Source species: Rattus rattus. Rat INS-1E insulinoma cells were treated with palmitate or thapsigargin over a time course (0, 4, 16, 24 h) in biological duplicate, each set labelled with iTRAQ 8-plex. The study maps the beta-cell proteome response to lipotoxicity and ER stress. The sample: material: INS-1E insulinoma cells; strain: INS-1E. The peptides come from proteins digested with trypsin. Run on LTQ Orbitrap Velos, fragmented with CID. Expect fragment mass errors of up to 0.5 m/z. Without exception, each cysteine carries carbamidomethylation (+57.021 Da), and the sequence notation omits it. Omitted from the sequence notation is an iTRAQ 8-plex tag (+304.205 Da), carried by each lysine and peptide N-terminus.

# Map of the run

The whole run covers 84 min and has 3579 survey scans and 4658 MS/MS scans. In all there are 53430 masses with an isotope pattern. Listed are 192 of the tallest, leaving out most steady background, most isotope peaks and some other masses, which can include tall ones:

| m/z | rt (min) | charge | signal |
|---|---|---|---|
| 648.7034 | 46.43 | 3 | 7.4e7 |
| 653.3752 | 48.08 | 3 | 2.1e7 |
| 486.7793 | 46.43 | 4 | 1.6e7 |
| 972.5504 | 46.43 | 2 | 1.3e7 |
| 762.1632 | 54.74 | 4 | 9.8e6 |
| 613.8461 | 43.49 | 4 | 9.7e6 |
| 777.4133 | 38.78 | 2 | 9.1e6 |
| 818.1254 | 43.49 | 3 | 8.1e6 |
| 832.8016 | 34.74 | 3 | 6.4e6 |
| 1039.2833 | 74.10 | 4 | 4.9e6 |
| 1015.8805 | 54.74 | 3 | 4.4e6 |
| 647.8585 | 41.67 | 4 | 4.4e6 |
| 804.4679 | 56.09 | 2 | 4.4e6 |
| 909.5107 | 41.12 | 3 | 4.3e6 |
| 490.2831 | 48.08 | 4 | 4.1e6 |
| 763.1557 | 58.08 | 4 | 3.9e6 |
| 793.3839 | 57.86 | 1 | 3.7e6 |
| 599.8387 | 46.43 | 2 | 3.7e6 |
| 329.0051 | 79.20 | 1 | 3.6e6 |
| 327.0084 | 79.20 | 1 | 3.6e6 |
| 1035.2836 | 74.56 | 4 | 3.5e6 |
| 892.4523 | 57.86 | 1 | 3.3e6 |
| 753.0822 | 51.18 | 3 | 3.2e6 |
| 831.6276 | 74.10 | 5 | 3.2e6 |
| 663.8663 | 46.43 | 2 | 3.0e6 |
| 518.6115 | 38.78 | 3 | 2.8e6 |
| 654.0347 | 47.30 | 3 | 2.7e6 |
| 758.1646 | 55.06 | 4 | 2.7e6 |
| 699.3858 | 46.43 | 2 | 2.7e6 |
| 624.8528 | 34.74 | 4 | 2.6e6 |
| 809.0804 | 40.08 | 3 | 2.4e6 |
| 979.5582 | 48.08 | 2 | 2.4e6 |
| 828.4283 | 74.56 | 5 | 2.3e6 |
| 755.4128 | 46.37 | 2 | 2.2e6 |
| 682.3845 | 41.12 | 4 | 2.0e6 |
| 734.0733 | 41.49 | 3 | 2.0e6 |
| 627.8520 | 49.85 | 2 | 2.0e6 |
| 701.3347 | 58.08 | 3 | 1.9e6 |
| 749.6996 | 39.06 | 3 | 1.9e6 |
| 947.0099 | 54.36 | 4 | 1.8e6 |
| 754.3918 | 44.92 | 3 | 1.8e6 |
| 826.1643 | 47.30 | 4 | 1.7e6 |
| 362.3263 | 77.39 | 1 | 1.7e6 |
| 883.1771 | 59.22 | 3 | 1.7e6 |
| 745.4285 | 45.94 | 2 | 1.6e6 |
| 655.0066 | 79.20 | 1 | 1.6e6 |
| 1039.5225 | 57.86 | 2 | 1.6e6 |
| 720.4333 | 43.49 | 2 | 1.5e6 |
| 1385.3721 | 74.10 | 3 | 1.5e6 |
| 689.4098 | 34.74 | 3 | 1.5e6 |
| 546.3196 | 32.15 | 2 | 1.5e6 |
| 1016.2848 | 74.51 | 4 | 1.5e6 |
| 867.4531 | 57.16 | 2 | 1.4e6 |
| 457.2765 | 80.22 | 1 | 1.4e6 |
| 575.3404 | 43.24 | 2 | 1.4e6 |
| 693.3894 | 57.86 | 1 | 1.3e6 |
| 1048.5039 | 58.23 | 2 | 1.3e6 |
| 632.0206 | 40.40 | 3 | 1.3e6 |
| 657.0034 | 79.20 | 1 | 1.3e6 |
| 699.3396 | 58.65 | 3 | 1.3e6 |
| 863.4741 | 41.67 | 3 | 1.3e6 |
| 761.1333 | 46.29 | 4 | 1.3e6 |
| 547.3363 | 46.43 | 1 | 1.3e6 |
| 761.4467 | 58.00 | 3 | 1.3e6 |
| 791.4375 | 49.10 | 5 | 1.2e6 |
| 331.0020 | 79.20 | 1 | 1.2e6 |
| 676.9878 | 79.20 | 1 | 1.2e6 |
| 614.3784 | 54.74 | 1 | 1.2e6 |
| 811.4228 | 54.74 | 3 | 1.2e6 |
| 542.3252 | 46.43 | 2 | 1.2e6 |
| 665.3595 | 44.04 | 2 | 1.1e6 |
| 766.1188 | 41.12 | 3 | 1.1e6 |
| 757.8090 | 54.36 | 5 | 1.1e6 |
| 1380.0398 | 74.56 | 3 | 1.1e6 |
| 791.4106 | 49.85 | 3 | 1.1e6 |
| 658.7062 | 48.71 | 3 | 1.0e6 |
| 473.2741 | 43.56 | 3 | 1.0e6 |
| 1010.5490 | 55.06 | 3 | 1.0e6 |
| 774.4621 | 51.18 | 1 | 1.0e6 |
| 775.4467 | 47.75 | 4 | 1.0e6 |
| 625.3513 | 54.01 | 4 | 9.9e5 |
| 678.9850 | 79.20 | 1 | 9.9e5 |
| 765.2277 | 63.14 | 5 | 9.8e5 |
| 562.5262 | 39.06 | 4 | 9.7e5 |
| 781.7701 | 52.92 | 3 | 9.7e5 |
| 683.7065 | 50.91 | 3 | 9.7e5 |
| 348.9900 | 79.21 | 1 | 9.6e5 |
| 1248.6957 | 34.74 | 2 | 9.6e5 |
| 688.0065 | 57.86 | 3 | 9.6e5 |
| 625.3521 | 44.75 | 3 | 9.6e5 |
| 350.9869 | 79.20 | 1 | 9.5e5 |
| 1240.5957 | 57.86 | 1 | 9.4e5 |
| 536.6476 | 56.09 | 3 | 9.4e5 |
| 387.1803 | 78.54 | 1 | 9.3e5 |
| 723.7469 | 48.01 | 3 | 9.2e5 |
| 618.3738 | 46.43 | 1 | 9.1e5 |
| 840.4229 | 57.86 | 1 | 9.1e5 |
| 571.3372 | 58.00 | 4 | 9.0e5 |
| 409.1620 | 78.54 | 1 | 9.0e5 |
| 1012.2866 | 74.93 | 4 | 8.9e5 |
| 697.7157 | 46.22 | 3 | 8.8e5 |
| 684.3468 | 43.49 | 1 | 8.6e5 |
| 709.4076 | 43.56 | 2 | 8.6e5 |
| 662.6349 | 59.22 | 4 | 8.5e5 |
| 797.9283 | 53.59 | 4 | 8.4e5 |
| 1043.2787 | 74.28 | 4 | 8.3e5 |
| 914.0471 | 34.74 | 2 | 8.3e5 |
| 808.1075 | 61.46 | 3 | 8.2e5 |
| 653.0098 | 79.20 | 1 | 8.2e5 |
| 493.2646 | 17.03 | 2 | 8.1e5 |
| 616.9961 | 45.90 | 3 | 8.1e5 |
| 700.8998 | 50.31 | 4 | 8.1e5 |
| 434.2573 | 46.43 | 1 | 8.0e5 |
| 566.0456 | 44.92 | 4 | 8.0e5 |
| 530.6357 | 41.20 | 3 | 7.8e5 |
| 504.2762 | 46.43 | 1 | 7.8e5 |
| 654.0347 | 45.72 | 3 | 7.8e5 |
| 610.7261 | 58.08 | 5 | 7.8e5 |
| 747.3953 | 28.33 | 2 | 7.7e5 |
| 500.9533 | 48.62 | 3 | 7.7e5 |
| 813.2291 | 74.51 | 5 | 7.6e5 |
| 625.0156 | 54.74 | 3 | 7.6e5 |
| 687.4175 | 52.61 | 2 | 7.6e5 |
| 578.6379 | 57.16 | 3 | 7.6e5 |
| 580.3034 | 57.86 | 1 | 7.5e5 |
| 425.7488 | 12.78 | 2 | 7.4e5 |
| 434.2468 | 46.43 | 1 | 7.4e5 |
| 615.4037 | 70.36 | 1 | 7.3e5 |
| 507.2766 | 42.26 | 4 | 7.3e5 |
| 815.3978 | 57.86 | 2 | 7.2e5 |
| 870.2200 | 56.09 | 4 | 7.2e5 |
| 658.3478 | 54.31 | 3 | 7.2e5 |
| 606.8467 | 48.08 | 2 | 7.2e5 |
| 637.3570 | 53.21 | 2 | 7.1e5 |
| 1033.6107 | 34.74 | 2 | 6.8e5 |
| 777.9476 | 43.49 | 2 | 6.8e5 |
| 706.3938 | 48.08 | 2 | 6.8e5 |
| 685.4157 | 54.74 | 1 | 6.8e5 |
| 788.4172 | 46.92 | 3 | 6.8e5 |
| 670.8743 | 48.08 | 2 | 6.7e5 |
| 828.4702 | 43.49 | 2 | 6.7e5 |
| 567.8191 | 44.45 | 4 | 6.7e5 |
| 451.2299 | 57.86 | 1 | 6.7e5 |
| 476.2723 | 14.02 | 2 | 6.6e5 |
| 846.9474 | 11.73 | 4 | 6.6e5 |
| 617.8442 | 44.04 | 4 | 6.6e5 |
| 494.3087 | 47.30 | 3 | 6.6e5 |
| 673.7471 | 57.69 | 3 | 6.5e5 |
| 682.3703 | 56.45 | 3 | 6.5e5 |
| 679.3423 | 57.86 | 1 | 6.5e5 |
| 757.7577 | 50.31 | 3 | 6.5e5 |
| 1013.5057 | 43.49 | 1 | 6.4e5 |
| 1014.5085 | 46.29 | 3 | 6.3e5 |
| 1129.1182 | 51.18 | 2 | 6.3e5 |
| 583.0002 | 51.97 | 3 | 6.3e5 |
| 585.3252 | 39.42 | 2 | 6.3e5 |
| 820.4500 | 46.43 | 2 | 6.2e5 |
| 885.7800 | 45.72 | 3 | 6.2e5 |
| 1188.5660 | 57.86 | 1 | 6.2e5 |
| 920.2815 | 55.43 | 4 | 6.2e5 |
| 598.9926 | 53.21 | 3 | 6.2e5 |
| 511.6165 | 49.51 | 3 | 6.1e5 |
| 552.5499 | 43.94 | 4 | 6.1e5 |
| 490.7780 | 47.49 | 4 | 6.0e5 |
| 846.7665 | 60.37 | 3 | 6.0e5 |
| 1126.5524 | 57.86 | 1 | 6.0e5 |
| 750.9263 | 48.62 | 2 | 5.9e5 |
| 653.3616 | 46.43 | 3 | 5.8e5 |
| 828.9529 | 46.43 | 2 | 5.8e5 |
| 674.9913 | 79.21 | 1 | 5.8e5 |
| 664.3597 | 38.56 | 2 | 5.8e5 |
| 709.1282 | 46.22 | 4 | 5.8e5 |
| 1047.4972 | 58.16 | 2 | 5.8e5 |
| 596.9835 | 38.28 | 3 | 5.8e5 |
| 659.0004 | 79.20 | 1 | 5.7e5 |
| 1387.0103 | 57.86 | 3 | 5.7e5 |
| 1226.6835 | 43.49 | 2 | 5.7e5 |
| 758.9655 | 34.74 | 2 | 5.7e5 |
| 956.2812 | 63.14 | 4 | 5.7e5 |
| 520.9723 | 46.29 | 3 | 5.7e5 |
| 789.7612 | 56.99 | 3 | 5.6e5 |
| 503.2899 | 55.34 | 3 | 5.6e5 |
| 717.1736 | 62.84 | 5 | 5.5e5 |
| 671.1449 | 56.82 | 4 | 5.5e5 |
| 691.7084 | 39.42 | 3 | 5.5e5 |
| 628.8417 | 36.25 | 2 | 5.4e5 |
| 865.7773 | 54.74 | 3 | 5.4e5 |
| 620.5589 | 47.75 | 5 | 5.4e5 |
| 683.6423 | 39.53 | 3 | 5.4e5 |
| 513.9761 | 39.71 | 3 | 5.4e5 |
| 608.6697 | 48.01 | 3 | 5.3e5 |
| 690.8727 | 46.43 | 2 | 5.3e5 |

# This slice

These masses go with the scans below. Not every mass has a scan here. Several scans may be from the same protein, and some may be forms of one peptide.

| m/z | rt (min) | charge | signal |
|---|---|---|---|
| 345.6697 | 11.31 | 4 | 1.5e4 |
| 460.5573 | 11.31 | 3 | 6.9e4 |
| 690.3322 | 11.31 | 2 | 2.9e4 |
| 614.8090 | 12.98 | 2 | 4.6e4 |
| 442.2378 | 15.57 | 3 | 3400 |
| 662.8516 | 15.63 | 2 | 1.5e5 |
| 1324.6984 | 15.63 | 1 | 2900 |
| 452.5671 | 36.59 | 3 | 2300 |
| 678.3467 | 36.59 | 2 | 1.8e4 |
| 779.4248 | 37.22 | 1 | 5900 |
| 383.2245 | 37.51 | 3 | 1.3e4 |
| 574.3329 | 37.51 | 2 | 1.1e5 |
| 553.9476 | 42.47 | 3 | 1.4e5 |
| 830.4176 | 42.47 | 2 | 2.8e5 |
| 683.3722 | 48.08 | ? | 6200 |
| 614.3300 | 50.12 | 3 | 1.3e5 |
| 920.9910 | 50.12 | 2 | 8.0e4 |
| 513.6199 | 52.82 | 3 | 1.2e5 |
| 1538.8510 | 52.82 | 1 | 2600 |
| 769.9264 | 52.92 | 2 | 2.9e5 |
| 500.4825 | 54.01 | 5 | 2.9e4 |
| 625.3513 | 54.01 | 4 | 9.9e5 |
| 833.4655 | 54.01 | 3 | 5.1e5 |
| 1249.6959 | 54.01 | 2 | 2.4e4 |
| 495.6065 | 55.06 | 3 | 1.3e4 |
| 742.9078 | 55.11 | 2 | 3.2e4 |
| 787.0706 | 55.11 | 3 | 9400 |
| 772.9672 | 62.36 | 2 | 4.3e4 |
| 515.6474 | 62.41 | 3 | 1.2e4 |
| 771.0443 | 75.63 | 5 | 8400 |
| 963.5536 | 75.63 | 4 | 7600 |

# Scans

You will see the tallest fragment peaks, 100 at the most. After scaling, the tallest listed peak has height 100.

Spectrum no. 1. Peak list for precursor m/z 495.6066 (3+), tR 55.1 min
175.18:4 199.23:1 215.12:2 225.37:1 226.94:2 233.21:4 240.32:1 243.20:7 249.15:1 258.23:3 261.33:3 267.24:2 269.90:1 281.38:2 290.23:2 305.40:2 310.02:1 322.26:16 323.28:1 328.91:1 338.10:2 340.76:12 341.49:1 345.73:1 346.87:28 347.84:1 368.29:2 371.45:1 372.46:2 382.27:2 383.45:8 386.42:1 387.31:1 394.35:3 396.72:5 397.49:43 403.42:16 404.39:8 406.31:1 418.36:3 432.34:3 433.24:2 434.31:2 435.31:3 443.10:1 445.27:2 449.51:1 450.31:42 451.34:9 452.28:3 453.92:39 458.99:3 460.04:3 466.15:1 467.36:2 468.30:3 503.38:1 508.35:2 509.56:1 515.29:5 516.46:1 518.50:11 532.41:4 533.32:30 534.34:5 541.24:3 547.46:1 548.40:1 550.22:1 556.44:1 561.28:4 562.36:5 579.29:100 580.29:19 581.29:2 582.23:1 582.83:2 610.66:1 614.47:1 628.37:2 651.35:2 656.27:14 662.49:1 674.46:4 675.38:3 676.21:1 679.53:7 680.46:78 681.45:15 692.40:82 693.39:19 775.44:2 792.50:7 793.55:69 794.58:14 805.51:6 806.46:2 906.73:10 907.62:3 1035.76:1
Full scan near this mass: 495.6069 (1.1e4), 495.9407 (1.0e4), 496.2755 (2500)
Peptide matches:
#1 VEFILEQM(+15.99)R (confidence 99%)
Peak annotations: 579.29 is y4, 692.40 is y5, 680.46 is b3, 793.55 is b4, 397.49 is b4²⁺, 450.31 is y3, 453.92 is b5²⁺, 533.32 is b2, 346.87 is y5²⁺, 580.29 is y4+i, 693.39 is y5+i, 403.42 is y6²⁺, 322.26 is y2, 681.45 is b3+i, 794.58 is b4+i, 656.27 is b8²⁺, 340.76 is b3²⁺, 518.50 is b6²⁺, 906.73 is b5, 451.34 is y3+i, 805.51 is y6, 534.34 is b2+i, 515.29 is b2-H2O, 561.28 is y4-H2O, 175.18 is y1, 907.62 is b5+i, 432.34 is y3-H2O, 806.46 is y6+i, 516.46 is b2-H2O+i

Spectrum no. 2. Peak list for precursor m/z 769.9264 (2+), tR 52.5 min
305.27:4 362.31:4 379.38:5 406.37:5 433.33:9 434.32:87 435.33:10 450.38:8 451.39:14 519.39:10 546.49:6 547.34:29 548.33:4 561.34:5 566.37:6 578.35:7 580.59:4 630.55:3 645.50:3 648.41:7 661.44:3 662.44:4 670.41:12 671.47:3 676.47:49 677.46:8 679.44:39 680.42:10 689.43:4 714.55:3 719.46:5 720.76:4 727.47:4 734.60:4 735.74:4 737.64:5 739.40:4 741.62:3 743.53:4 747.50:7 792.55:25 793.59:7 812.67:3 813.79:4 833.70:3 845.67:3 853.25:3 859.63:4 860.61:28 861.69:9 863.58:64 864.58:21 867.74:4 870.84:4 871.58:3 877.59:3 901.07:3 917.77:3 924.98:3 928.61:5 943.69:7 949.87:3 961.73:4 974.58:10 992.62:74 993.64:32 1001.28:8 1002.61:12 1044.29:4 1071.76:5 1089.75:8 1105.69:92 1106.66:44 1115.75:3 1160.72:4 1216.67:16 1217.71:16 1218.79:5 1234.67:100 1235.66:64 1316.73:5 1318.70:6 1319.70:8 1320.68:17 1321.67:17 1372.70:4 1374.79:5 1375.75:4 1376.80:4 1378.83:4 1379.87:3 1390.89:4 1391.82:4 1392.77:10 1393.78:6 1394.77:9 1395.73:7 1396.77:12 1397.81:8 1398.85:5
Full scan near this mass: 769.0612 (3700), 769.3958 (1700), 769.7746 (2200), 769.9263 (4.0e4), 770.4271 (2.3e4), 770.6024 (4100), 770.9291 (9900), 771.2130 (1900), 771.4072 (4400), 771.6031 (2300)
Peptide matches:
#1 EIEAITQAGFR (confidence 99%)
Peak annotations: 1105.69 is y10, 434.32 is b1, 992.62 is y9, 863.58 is y8, 676.47 is b3, 1106.66 is y10+i, 679.44 is y6, 993.64 is y9+i, 547.34 is b2, 860.61 is b5, 792.55 is y7, 864.58 is y8+i, 1217.71 is b9, 519.39 is a2, 435.33 is b1+i, 974.58 is y9-H2O, 680.42 is y6+i, 433.33 is y4-NH3, 861.69 is b5+i, 677.46 is b3+i, 450.38 is y4, 1089.75 is b7, 793.59 is y7+i, 648.41 is a3, 747.50 is b4, 943.69 is b6-H2O, 578.35 is y5, 1218.79 is b9+i, 379.38 is y3, 406.37 is a1, 561.34 is y5-NH3, 1071.76 is b7-H2O, 719.46 is a4, 1160.72 is b8, 305.27 is y2-NH3, 548.33 is b2+i, 362.31 is y3-NH3, 961.73 is b6, 662.44 is y6-NH3, 661.44 is y6-H2O

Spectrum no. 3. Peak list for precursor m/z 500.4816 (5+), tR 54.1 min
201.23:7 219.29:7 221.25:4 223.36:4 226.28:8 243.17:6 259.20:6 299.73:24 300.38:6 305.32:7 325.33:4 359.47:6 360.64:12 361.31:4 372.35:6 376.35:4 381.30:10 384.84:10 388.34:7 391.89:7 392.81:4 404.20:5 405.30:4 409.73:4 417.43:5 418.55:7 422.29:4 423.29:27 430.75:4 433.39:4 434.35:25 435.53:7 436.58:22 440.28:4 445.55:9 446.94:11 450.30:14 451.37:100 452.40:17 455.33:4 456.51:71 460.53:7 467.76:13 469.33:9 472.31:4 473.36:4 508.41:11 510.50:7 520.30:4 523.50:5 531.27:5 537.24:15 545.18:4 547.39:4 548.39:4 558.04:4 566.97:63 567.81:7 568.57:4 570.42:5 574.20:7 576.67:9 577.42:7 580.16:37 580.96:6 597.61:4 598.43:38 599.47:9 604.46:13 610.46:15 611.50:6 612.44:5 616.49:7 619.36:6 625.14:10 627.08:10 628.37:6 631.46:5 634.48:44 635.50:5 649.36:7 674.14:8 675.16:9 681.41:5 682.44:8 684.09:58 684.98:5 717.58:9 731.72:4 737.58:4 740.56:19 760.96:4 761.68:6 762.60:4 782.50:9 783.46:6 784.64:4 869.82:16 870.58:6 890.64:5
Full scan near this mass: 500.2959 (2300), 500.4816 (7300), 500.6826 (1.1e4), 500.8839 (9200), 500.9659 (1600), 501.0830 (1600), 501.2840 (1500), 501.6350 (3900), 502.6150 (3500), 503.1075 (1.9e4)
Peptide matches:
#1 ESQAKDVIEEYFK (confidence 99%)
Peak annotations: 451.37 is y1, 566.97 is y6²⁺, 684.09 is b7²⁺, 634.48 is b6²⁺, 598.43 is y2, 434.35 is b1 or y1-NH3, 299.73 is y2²⁺, 740.56 is b8²⁺, 452.40 is y1+i, 869.82 is b10²⁺, 381.30 is y3²⁺, 599.47 is y2+i, 675.16 is b7-H2O²⁺, 226.28 is y1²⁺, 649.36 is b3

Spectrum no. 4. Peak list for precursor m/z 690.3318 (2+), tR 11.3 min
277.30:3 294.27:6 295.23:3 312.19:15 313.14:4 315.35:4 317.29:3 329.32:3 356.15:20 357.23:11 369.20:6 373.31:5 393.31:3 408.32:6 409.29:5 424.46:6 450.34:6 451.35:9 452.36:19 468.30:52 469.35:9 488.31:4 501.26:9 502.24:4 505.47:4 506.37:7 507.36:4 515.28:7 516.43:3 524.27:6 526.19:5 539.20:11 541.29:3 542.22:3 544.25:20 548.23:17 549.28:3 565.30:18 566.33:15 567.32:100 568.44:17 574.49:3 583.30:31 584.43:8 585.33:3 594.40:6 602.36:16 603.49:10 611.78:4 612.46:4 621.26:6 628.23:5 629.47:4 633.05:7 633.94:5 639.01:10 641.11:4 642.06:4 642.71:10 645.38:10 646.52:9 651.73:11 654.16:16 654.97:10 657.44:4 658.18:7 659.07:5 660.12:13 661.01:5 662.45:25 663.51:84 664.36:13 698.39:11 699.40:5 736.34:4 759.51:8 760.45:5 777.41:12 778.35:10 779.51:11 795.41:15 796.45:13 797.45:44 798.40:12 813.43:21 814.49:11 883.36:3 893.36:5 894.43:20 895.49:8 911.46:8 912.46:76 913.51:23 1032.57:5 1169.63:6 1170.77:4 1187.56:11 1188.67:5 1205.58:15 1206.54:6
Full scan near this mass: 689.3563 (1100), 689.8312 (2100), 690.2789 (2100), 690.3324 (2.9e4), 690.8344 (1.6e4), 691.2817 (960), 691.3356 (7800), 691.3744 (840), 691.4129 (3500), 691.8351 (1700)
Peptide matches:
#1 FDDDDHRR (confidence 99%)
Peak annotations: 567.32 is b2, 912.46 is b5, 468.30 is y3, 797.45 is b4, 583.30 is y4, 913.51 is b5+i, 813.43 is y6, 894.43 is b5-H2O, 452.36 is b1, 565.30 is y4-H2O, 568.44 is b2+i, 1205.58 is b7, 795.41 is y6-H2O, 798.40 is b4+i, 1187.56 is b7-H2O, 814.49 is y6+i, 698.39 is y5, 469.35 is y3+i, 451.35 is y3-NH3, 584.43 is y4+i, 895.49 is b5-H2O+i, 1206.54 is b7+i, 450.34 is y3-H2O, 699.40 is y5+i

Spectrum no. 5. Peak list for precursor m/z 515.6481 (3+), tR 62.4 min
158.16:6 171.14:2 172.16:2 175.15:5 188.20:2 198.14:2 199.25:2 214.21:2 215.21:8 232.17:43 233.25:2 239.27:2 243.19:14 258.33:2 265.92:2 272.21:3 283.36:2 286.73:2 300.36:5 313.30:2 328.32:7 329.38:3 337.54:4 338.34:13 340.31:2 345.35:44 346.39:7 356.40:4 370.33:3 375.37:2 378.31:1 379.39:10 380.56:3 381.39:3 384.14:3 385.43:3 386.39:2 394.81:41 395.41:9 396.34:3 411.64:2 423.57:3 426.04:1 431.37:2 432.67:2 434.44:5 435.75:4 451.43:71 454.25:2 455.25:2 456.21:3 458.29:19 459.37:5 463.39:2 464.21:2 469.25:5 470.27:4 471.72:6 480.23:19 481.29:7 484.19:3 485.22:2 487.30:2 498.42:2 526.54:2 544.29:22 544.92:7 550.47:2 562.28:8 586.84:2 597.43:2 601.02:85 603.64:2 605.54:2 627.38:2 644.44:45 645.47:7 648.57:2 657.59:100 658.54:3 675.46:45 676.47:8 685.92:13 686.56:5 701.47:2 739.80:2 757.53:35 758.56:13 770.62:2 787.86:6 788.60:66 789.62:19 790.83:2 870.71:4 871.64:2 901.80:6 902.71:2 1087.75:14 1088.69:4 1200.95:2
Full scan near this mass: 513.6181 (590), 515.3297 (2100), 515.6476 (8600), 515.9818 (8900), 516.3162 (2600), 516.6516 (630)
Peptide matches:
#1 EQLILEGLLGR (confidence 99%)
Peak annotations: 657.59 is b9²⁺, 601.02 is b8²⁺, 451.43 is b5²⁺, 788.60 is b4, 675.46 is b3, 644.44 is y6, 345.35 is y3, 232.17 is y2, 394.81 is b4²⁺, 757.53 is y7, 544.29 is b7²⁺ or b2-H2O, 458.29 is y4, 789.62 is b4+i, 1087.75 is b7, 685.92 is b10²⁺, 758.56 is y7+i, 338.34 is b3²⁺, 379.39 is y7²⁺, 215.21 is y2-NH3, 562.28 is b2, 676.47 is b3+i, 645.47 is y6+i, 901.80 is b5, 158.16 is y1-NH3, 434.44 is b1, 175.15 is y1, 459.37 is y4+i, 870.71 is y8, 435.75 is y8²⁺, 1088.69 is b7+i, 902.71 is b5+i, 770.62 is b4-H2O, 871.64 is y8+i

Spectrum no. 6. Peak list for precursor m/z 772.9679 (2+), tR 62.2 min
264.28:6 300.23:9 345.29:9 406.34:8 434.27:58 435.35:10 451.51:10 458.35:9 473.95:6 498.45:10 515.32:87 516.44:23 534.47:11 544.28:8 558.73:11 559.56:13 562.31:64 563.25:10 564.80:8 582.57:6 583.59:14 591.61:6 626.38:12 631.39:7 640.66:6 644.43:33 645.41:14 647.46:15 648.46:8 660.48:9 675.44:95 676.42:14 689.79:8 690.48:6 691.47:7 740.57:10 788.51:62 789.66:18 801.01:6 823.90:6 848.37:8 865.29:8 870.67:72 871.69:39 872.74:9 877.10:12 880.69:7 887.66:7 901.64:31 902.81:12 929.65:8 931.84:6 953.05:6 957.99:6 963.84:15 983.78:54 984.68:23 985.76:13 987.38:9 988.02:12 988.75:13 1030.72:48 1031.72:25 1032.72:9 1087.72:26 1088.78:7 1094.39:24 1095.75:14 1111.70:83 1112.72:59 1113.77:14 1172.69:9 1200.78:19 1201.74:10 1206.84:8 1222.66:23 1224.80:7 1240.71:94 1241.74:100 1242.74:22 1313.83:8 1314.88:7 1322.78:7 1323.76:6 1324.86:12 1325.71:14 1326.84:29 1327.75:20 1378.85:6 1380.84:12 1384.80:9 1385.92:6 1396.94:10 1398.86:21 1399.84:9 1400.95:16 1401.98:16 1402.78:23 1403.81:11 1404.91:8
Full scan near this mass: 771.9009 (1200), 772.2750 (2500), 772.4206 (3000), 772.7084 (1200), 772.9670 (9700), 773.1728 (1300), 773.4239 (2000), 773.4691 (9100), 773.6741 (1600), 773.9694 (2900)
Same neutral mass as scan 5, in a different charge state and at about the same time. Recurring here: that scan's b3, b4, b5, b7, y3, y4, y6 and y8.
Peptide matches:
#1 EQLILEGLLGR (confidence 99%)
Peak annotations: 675.44 is b3, 515.32 is y5, 1111.70 is y10, 870.67 is y8, 562.31 is b2, 788.51 is b4, 1112.72 is y10+i, 434.27 is b1, 983.78 is y9, 1030.72 is b6, 871.69 is y8+i, 644.43 is y6, 901.64 is b5, 1087.72 is b7, 1031.72 is b6+i, 516.44 is y5+i, 984.68 is y9+i, 1200.78 is b8, 789.66 is b4+i, 647.46 is a3, 645.41 is y6+i, 676.42 is b3+i, 626.38 is y6-H2O, 902.81 is b5+i, 435.35 is b1+i, 563.25 is b2+i, 1201.74 is b8+i, 458.35 is y4, 345.29 is y3, 544.28 is b2-H2O, 1313.83 is b9, 406.34 is a1, 1088.78 is b7+i, 1314.88 is b9+i

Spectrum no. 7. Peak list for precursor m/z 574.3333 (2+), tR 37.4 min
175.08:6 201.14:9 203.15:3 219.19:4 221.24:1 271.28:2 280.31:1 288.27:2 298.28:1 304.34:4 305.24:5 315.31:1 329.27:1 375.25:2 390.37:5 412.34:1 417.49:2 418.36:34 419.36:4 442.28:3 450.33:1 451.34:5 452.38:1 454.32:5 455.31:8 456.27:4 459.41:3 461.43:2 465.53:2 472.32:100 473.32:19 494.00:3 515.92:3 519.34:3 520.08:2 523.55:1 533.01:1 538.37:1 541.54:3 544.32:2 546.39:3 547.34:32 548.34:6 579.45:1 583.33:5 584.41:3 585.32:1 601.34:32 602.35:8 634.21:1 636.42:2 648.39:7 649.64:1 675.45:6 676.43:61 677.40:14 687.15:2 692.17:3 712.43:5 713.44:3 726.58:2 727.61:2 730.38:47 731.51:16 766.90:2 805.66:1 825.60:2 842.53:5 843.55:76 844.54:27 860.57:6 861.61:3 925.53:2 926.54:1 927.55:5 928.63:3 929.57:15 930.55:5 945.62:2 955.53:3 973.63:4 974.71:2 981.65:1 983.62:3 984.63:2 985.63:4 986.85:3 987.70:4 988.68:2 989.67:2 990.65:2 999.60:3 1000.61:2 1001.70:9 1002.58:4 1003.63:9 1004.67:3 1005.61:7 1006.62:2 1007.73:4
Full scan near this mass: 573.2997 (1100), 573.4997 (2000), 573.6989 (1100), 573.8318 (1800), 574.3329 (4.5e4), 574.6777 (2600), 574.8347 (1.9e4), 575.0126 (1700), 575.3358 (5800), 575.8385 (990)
Peptide matches:
#1 LEEPSLR (confidence 99%)
Peak annotations: 472.32 is y4, 676.43 is b3, 730.38 is y6, 418.36 is b1, 547.34 is b2, 601.34 is y5, 473.32 is y4+i, 731.51 is y6+i, 677.40 is b3+i, 455.31 is y4-NH3, 602.35 is y5+i, 648.39 is a3, 548.34 is b2+i, 175.08 is y1, 860.57 is b5, 390.37 is a1, 842.53 is b5-H2O, 712.43 is y6-H2O, 454.32 is y4-H2O, 583.33 is y5-H2O, 973.63 is b6, 419.36 is b1+i, 519.34 is a2, 955.53 is b6-H2O, 861.61 is b5+i, 288.27 is y2, 945.62 is a6, 974.71 is b6+i

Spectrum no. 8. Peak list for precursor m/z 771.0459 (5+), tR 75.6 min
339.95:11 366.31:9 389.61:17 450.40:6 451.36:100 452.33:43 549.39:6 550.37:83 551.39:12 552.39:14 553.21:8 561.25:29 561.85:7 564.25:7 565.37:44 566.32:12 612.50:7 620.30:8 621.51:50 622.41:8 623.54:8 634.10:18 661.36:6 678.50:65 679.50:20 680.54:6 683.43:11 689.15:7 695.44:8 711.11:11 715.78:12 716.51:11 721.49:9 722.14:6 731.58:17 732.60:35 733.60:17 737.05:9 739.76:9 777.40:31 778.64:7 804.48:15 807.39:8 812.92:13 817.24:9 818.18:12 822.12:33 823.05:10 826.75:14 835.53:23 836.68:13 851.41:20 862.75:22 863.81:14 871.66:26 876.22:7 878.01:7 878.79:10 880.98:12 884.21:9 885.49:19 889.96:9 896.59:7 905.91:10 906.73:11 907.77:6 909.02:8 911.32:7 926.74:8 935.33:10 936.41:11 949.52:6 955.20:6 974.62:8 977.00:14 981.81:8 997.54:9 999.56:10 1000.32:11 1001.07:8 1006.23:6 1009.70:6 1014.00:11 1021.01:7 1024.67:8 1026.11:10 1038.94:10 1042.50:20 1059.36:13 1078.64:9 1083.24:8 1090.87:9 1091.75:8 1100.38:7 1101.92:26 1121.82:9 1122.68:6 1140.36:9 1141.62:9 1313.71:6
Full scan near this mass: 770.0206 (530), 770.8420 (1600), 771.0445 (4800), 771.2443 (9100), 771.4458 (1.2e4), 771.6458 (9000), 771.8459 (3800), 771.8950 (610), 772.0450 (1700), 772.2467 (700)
Peptide matches:
#1 FILVENTYEEVVLQTVM(+15.99)KDILQAVK (confidence 99%)
Peak annotations: 451.36 is y1, 550.37 is y2, 678.50 is b3, 621.51 is y3, 565.37 is b2, 835.53 is y9²⁺, 679.50 is b3+i, 551.39 is y2+i, 566.32 is b2+i, 906.73 is b5, 999.56 is y12²⁺, 1121.82 is b7, 622.41 is y3+i, 907.77 is b5+i, 1122.68 is b7+i

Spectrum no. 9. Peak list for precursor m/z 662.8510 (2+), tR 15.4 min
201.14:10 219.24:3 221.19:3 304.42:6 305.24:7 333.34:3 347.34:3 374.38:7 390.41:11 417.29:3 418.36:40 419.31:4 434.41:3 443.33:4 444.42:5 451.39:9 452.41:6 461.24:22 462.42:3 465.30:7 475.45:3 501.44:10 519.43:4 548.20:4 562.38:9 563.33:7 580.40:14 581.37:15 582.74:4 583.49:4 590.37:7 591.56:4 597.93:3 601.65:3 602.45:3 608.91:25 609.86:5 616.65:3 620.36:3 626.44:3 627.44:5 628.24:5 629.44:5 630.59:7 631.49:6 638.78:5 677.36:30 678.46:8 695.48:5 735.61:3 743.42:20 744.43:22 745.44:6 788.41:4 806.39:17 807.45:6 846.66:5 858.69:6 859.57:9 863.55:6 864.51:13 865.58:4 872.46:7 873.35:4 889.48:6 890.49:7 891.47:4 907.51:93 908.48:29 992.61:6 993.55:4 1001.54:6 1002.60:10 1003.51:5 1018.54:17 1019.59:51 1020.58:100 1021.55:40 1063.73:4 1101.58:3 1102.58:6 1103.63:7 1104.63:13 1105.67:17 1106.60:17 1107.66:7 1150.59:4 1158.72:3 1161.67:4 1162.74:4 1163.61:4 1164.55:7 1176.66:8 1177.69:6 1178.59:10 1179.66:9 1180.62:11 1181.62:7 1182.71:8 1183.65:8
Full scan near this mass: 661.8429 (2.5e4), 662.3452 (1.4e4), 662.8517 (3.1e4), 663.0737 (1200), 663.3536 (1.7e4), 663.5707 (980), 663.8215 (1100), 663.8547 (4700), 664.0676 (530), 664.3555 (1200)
Peptide matches:
#1 LTESEQASR (confidence 99%)
Peak annotations: 907.51 is y8, 418.36 is b1, 677.36 is y6, 908.48 is y8+i, 461.24 is y4, 806.39 is y7, 864.51 is b5, 390.41 is a1, 501.44 is b2-H2O, 678.46 is y6+i, 590.37 is y5, 992.61 is b6, 889.48 is y8-H2O, 807.45 is y7+i, 865.58 is b5+i, 1063.73 is b7, 519.43 is b2, 443.33 is y4-H2O, 788.41 is y7-H2O, 419.31 is b1+i, 1150.59 is b8, 993.55 is b6+i, 462.42 is y4+i, 735.61 is b4, 620.36 is a3, 333.34 is y3

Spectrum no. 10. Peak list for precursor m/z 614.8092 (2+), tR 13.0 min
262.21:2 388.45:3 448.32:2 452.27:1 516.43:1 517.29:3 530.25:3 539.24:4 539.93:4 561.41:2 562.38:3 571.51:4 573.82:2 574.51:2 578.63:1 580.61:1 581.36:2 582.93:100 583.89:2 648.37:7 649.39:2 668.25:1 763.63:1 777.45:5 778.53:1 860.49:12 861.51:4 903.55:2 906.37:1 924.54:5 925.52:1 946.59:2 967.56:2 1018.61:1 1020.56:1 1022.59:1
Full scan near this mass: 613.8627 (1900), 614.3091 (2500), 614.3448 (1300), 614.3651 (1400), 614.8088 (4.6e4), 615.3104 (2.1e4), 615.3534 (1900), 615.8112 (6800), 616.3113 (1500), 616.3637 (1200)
Peptide matches:
#1 M(+15.99)ESLGERS (confidence 90%)
Peak annotations: 648.37 is y6, 777.45 is y7, 562.38 is b7²⁺, 561.41 is y5, 262.21 is y2, 967.56 is b6, 649.39 is y6+i, 778.53 is y7+i

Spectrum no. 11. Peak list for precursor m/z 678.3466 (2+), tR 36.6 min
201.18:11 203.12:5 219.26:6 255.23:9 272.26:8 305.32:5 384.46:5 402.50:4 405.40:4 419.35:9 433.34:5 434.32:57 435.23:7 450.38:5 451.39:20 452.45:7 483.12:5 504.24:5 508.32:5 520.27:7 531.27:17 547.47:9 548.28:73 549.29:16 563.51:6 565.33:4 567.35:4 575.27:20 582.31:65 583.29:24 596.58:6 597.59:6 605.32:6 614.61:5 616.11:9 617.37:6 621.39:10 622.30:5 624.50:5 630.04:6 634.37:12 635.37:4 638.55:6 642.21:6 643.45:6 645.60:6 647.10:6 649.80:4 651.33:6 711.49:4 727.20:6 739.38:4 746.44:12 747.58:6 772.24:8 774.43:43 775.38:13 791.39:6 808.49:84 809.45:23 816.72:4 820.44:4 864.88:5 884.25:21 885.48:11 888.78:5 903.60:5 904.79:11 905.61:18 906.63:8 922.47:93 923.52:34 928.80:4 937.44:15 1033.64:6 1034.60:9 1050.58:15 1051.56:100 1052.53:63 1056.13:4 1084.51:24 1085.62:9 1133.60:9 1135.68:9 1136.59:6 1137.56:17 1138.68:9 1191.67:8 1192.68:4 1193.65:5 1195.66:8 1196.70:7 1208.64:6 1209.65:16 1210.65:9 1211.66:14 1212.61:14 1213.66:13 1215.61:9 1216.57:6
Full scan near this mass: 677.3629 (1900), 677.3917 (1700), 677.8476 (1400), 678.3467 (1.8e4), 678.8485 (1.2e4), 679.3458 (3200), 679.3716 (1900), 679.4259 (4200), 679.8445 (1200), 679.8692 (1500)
Peptide matches:
#1 ENPEYFPR (confidence 99%)
Peak annotations: 922.47 is y7, 808.49 is y6, 548.28 is b2, 582.31 is y4, 434.32 is b1, 774.43 is b4, 923.52 is y7+i, 1084.51 is b6, 583.29 is y4+i, 809.45 is y6+i, 531.27 is b2-NH3, 549.29 is b2+i, 937.44 is b5, 775.38 is b4+i, 746.44 is a4, 1085.62 is b6+i, 419.35 is y3, 255.23 is y2-NH3, 272.26 is y2, 435.23 is b1+i, 520.27 is a2, 791.39 is y6-NH3, 617.37 is a3, 711.49 is y5, 565.33 is y4-NH3

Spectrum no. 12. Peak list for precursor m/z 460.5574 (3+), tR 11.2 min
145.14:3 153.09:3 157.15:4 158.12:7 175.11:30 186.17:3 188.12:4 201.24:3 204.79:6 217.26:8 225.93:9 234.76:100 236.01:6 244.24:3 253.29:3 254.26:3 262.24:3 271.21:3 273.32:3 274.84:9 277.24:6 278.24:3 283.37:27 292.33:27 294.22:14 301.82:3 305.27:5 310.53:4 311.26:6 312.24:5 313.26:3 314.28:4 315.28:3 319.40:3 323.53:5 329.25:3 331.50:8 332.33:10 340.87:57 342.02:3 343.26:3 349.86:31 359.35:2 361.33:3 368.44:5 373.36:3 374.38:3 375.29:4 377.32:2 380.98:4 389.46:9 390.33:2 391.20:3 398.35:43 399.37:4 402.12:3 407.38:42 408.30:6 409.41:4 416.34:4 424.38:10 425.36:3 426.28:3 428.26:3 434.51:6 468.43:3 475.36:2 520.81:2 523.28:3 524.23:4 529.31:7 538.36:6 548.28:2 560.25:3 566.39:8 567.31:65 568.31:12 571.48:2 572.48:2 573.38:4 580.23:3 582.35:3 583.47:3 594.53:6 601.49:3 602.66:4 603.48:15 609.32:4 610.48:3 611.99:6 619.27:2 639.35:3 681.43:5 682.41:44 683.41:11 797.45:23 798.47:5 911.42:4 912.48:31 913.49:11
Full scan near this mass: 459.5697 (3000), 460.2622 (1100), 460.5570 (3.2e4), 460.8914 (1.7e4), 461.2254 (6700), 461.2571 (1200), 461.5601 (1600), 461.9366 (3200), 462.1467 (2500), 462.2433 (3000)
Same neutral mass as scan 4, in a different charge state and at about the same time. Shared peaks include that scan's b2, b4, b5 and y3.
Peptide matches:
#1 FDDDDHRR (confidence 98%)
Peak annotations: 234.76 is y3²⁺, 567.31 is b2, 340.87 is y5-H2O²⁺, 682.41 is b3, 398.35 is y6-H2O²⁺, 407.38 is y6²⁺, 912.48 is b5, 349.86 is y5²⁺, 175.11 is y1, 283.37 is y4-H2O²⁺, 292.33 is y4²⁺, 797.45 is b4, 603.48 is b7²⁺, 568.31 is b2+i, 683.41 is b3+i, 913.49 is b5+i, 424.38 is a1, 798.47 is b4+i, 468.43 is y3

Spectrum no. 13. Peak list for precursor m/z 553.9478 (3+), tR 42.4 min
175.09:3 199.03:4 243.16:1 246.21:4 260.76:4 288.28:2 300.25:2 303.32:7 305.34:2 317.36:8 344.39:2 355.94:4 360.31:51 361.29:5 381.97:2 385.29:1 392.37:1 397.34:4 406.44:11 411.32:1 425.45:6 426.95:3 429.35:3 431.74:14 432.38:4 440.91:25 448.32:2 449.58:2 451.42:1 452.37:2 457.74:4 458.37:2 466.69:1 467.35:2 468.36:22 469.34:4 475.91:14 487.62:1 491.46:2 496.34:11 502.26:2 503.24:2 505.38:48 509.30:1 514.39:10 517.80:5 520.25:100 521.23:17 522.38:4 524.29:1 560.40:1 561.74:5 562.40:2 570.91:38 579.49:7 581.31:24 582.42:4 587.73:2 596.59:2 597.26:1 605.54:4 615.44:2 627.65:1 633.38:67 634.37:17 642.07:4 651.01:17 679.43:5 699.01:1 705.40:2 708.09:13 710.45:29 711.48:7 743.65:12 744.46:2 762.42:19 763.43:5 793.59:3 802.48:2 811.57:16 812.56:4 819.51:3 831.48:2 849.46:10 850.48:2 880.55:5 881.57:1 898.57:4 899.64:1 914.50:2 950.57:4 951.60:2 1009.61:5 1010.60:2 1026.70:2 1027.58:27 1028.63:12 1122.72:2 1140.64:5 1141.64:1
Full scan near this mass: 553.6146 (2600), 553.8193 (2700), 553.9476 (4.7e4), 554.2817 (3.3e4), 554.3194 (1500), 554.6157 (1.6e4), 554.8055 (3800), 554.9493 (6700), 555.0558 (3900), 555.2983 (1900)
Peptide matches:
#1 YIETSELCGGAR (confidence 99%)
Peak annotations: 520.25 is y5, 633.38 is y6, 360.31 is y4, 505.38 is b6-H2O²⁺, 570.91 is b7²⁺, 710.45 is b3, 1027.58 is b6, 581.31 is b2, 468.36 is b1, 762.42 is y7, 651.01 is b8²⁺, 634.37 is y6+i, 521.23 is y5+i, 811.57 is b4, 475.91 is y9²⁺, 708.09 is b10²⁺, 1028.63 is b6+i, 743.65 is b11²⁺, 406.44 is b4²⁺, 514.39 is b6²⁺, 849.46 is y8, 317.36 is y6²⁺, 711.48 is b3+i, 303.32 is y3, 425.45 is y8²⁺, 679.43 is b9²⁺, 880.55 is b5-H2O, 361.29 is y4+i, 1140.64 is b7, 763.43 is y7+i, 1009.61 is b6-H2O, 898.57 is b5, 260.76 is y5²⁺, 812.56 is b4+i, 246.21 is y2, 582.42 is b2+i, 950.57 is y9, 469.34 is b1+i, 175.09 is y1, 793.59 is b4-H2O, 850.48 is y8+i, 831.48 is y8-H2O, 381.97 is y7²⁺, 951.60 is y9+i, 1010.60 is b6-H2O+i, 881.57 is b5-H2O+i, 1141.64 is b7+i, 899.64 is b5+i

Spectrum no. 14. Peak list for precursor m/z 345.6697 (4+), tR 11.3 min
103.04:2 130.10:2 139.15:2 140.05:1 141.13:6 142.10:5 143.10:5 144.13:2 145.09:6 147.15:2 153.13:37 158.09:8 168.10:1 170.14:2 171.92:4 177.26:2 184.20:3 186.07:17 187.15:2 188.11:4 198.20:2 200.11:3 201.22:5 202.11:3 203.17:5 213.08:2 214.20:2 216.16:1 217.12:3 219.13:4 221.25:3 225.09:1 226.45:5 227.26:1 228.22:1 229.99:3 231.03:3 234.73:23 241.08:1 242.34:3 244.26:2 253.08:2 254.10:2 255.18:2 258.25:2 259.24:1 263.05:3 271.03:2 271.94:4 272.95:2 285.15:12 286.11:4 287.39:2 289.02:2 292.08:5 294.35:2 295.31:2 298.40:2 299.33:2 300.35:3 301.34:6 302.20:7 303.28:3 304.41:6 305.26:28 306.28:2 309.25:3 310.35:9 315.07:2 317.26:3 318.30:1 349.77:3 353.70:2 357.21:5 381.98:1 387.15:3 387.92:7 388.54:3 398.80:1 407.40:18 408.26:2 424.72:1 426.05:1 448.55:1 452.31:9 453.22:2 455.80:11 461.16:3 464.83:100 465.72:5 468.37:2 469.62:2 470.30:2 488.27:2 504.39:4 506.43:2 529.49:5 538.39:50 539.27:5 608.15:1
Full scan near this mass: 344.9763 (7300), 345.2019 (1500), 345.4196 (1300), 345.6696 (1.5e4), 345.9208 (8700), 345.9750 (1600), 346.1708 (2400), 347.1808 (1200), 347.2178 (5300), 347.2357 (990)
Peptide matches:
#1 FDDDDHRR (confidence 85%)
#2 other (confidence 15%)
Peak annotations: 464.83 is y7²⁺, 234.73 is y3²⁺, 407.40 is y6²⁺, 455.80 is y7-H2O²⁺, 310.35 is y7³⁺, 452.31 is b1, 453.22 is b1+i

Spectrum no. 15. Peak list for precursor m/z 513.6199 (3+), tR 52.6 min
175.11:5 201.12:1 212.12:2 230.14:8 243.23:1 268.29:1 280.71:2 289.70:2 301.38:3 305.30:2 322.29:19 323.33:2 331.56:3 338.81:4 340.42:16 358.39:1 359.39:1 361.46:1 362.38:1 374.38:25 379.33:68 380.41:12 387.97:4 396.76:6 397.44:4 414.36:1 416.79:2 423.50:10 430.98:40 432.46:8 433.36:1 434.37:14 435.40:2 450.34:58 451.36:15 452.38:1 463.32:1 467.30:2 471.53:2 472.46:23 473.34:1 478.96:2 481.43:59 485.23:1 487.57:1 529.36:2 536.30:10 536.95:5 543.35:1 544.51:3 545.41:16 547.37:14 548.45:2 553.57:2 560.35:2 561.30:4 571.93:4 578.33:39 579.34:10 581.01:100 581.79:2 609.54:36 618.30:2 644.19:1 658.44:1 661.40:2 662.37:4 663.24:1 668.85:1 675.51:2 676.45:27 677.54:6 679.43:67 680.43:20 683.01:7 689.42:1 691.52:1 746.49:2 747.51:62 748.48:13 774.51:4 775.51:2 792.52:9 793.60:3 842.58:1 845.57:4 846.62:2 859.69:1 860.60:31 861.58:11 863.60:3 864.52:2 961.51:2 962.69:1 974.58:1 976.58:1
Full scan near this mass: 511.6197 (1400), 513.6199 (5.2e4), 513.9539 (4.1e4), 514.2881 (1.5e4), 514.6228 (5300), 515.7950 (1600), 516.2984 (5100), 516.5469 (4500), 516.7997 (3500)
The same neutral mass as scan 2, at another charge and at about the same time. Shared peaks include that scan's b5, b6, y3, y4, y5, y6, y7 and y8.
Peptide matches:
#1 EIEAITQAGFR (confidence 99%)
Peak annotations: 581.01 is b8²⁺, 379.33 is y3, 679.43 is y6, 747.51 is b4, 481.43 is b6²⁺, 450.34 is y4, 430.98 is b5²⁺, 578.33 is y5, 609.54 is b9²⁺, 860.60 is b5, 676.45 is b3, 374.38 is b4²⁺, 472.46 is b6-H2O²⁺, 680.43 is y6+i, 322.29 is y2, 340.42 is y6²⁺, 545.41 is b7²⁺, 451.36 is y4+i, 434.37 is b1, 547.37 is b2, 748.48 is b4+i, 380.41 is y3+i, 861.58 is b5+i, 579.34 is y5+i, 536.30 is b7-H2O²⁺, 423.50 is y8-H2O²⁺, 792.52 is y7, 432.46 is y8²⁺, 683.01 is b10²⁺, 677.54 is b3+i, 396.76 is y7²⁺, 175.11 is y1, 845.57 is y8-H2O, 774.51 is y7-H2O, 571.93 is b8-H2O²⁺, 662.37 is y6-NH3, 863.60 is y8, 544.51 is y10-H2O²⁺, 793.60 is y7+i, 548.45 is b2+i, 961.51 is b6, 661.40 is y6-H2O, 846.62 is y8-H2O+i, 775.51 is y7-H2O+i, 435.40 is b1+i, 864.52 is y8+i, 962.69 is b6+i, 663.24 is y6-NH3+i

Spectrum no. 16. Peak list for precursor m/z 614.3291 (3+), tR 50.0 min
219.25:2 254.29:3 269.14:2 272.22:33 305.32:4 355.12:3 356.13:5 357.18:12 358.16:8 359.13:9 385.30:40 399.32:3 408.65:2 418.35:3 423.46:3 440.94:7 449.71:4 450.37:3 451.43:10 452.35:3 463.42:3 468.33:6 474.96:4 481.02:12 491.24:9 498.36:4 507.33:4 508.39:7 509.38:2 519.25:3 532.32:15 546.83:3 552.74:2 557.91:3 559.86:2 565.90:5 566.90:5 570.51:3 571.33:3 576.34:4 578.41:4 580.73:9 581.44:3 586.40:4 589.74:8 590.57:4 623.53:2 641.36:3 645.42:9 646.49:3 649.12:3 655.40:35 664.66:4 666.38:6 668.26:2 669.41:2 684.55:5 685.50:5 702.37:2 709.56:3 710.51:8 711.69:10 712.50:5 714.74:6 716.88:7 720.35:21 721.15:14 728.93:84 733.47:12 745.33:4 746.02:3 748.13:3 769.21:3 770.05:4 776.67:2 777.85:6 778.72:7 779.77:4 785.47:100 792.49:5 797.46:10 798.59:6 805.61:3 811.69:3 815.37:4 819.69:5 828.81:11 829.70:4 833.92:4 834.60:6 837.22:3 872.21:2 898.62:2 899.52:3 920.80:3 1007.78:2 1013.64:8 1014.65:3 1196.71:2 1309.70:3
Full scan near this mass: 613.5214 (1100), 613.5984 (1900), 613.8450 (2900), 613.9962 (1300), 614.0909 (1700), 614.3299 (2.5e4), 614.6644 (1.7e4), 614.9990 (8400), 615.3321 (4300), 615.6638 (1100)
Peptide matches:
#1 GEIETSQM(+15.99)LFIPR (confidence 99%)
Peak annotations: 785.47 is b11²⁺, 728.93 is b10²⁺, 385.30 is y3, 655.40 is b9²⁺, 272.22 is y2, 720.35 is b10-H2O²⁺ or b10-NH3²⁺, 532.32 is y4, 733.47 is b4, 645.42 is y5, 491.24 is b2, 792.49 is y6, 586.40 is b3-H2O, 1309.70 is b9, 1196.71 is b8

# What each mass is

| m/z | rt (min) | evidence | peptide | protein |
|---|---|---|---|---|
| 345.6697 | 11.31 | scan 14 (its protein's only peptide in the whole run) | FDDDDHRR | Ssb (rests on one peptide) |
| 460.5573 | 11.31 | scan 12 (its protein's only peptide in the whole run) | FDDDDHRR | Ssb (rests on one peptide) |
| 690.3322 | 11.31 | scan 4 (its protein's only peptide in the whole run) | FDDDDHRR | Ssb (rests on one peptide) |
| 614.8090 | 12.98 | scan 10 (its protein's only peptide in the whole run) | M(+15.99)ESLGERS | Gls (rests on one peptide) |
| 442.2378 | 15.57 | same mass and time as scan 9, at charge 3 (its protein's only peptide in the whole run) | LTESEQASR | Numa1 (rests on one peptide) |
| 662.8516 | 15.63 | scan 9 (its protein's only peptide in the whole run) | LTESEQASR | Numa1 (rests on one peptide) |
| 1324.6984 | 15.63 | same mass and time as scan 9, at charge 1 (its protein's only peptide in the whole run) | LTESEQASR | Numa1 (rests on one peptide) |
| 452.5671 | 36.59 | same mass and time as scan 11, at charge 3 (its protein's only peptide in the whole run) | ENPEYFPR | Mief1 (rests on one peptide) |
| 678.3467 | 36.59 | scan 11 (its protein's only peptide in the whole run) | ENPEYFPR | Mief1 (rests on one peptide) |
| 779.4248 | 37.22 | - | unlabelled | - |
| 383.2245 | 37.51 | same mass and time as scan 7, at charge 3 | LEEPSLR | Dnm1l |
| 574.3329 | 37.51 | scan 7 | LEEPSLR | Dnm1l |
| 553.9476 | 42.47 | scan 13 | YIETSELCGGAR | Dnm1l |
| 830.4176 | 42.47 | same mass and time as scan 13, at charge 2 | YIETSELCGGAR | Dnm1l |
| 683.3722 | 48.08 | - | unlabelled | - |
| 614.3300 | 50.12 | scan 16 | GEIETSQM(+15.99)LFIPR | Sphkap |
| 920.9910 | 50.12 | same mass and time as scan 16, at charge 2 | GEIETSQM(+15.99)LFIPR | Sphkap |
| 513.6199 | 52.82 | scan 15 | EIEAITQAGFR | Hexa |
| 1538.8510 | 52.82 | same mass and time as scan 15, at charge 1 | EIEAITQAGFR | Hexa |
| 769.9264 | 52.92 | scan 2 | EIEAITQAGFR | Hexa |
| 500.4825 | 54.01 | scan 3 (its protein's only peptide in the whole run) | ESQAKDVIEEYFK | Rps12 (rests on one peptide) |
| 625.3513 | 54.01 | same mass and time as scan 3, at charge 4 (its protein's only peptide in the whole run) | ESQAKDVIEEYFK | Rps12 (rests on one peptide) |
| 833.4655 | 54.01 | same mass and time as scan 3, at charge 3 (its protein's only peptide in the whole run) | ESQAKDVIEEYFK | Rps12 (rests on one peptide) |
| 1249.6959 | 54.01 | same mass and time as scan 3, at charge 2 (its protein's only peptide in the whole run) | ESQAKDVIEEYFK | Rps12 (rests on one peptide) |
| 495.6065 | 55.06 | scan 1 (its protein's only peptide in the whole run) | VEFILEQM(+15.99)R | Psmd12 (rests on one peptide) |
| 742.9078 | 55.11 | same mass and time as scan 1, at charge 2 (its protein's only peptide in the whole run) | VEFILEQM(+15.99)R | Psmd12 (rests on one peptide) |
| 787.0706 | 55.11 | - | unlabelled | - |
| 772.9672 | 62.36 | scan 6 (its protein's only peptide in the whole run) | EQLILEGLLGR | Hdac6 (rests on one peptide) |
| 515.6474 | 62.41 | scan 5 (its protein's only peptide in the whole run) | EQLILEGLLGR | Hdac6 (rests on one peptide) |
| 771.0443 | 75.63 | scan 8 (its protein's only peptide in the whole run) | FILVENTYEEVVLQTVM(+15.99)KDILQAVK | Niban2 (rests on one peptide) |
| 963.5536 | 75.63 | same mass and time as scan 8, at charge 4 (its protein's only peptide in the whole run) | FILVENTYEEVVLQTVM(+15.99)KDILQAVK | Niban2 (rests on one peptide) |

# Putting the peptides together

- Scans 7 and 13: 2 peptides of Dynamin-1-like protein (Dnm1l, O35303, Rattus norvegicus). These scans cover residues 367-378 and 437-443 of its 755 residues.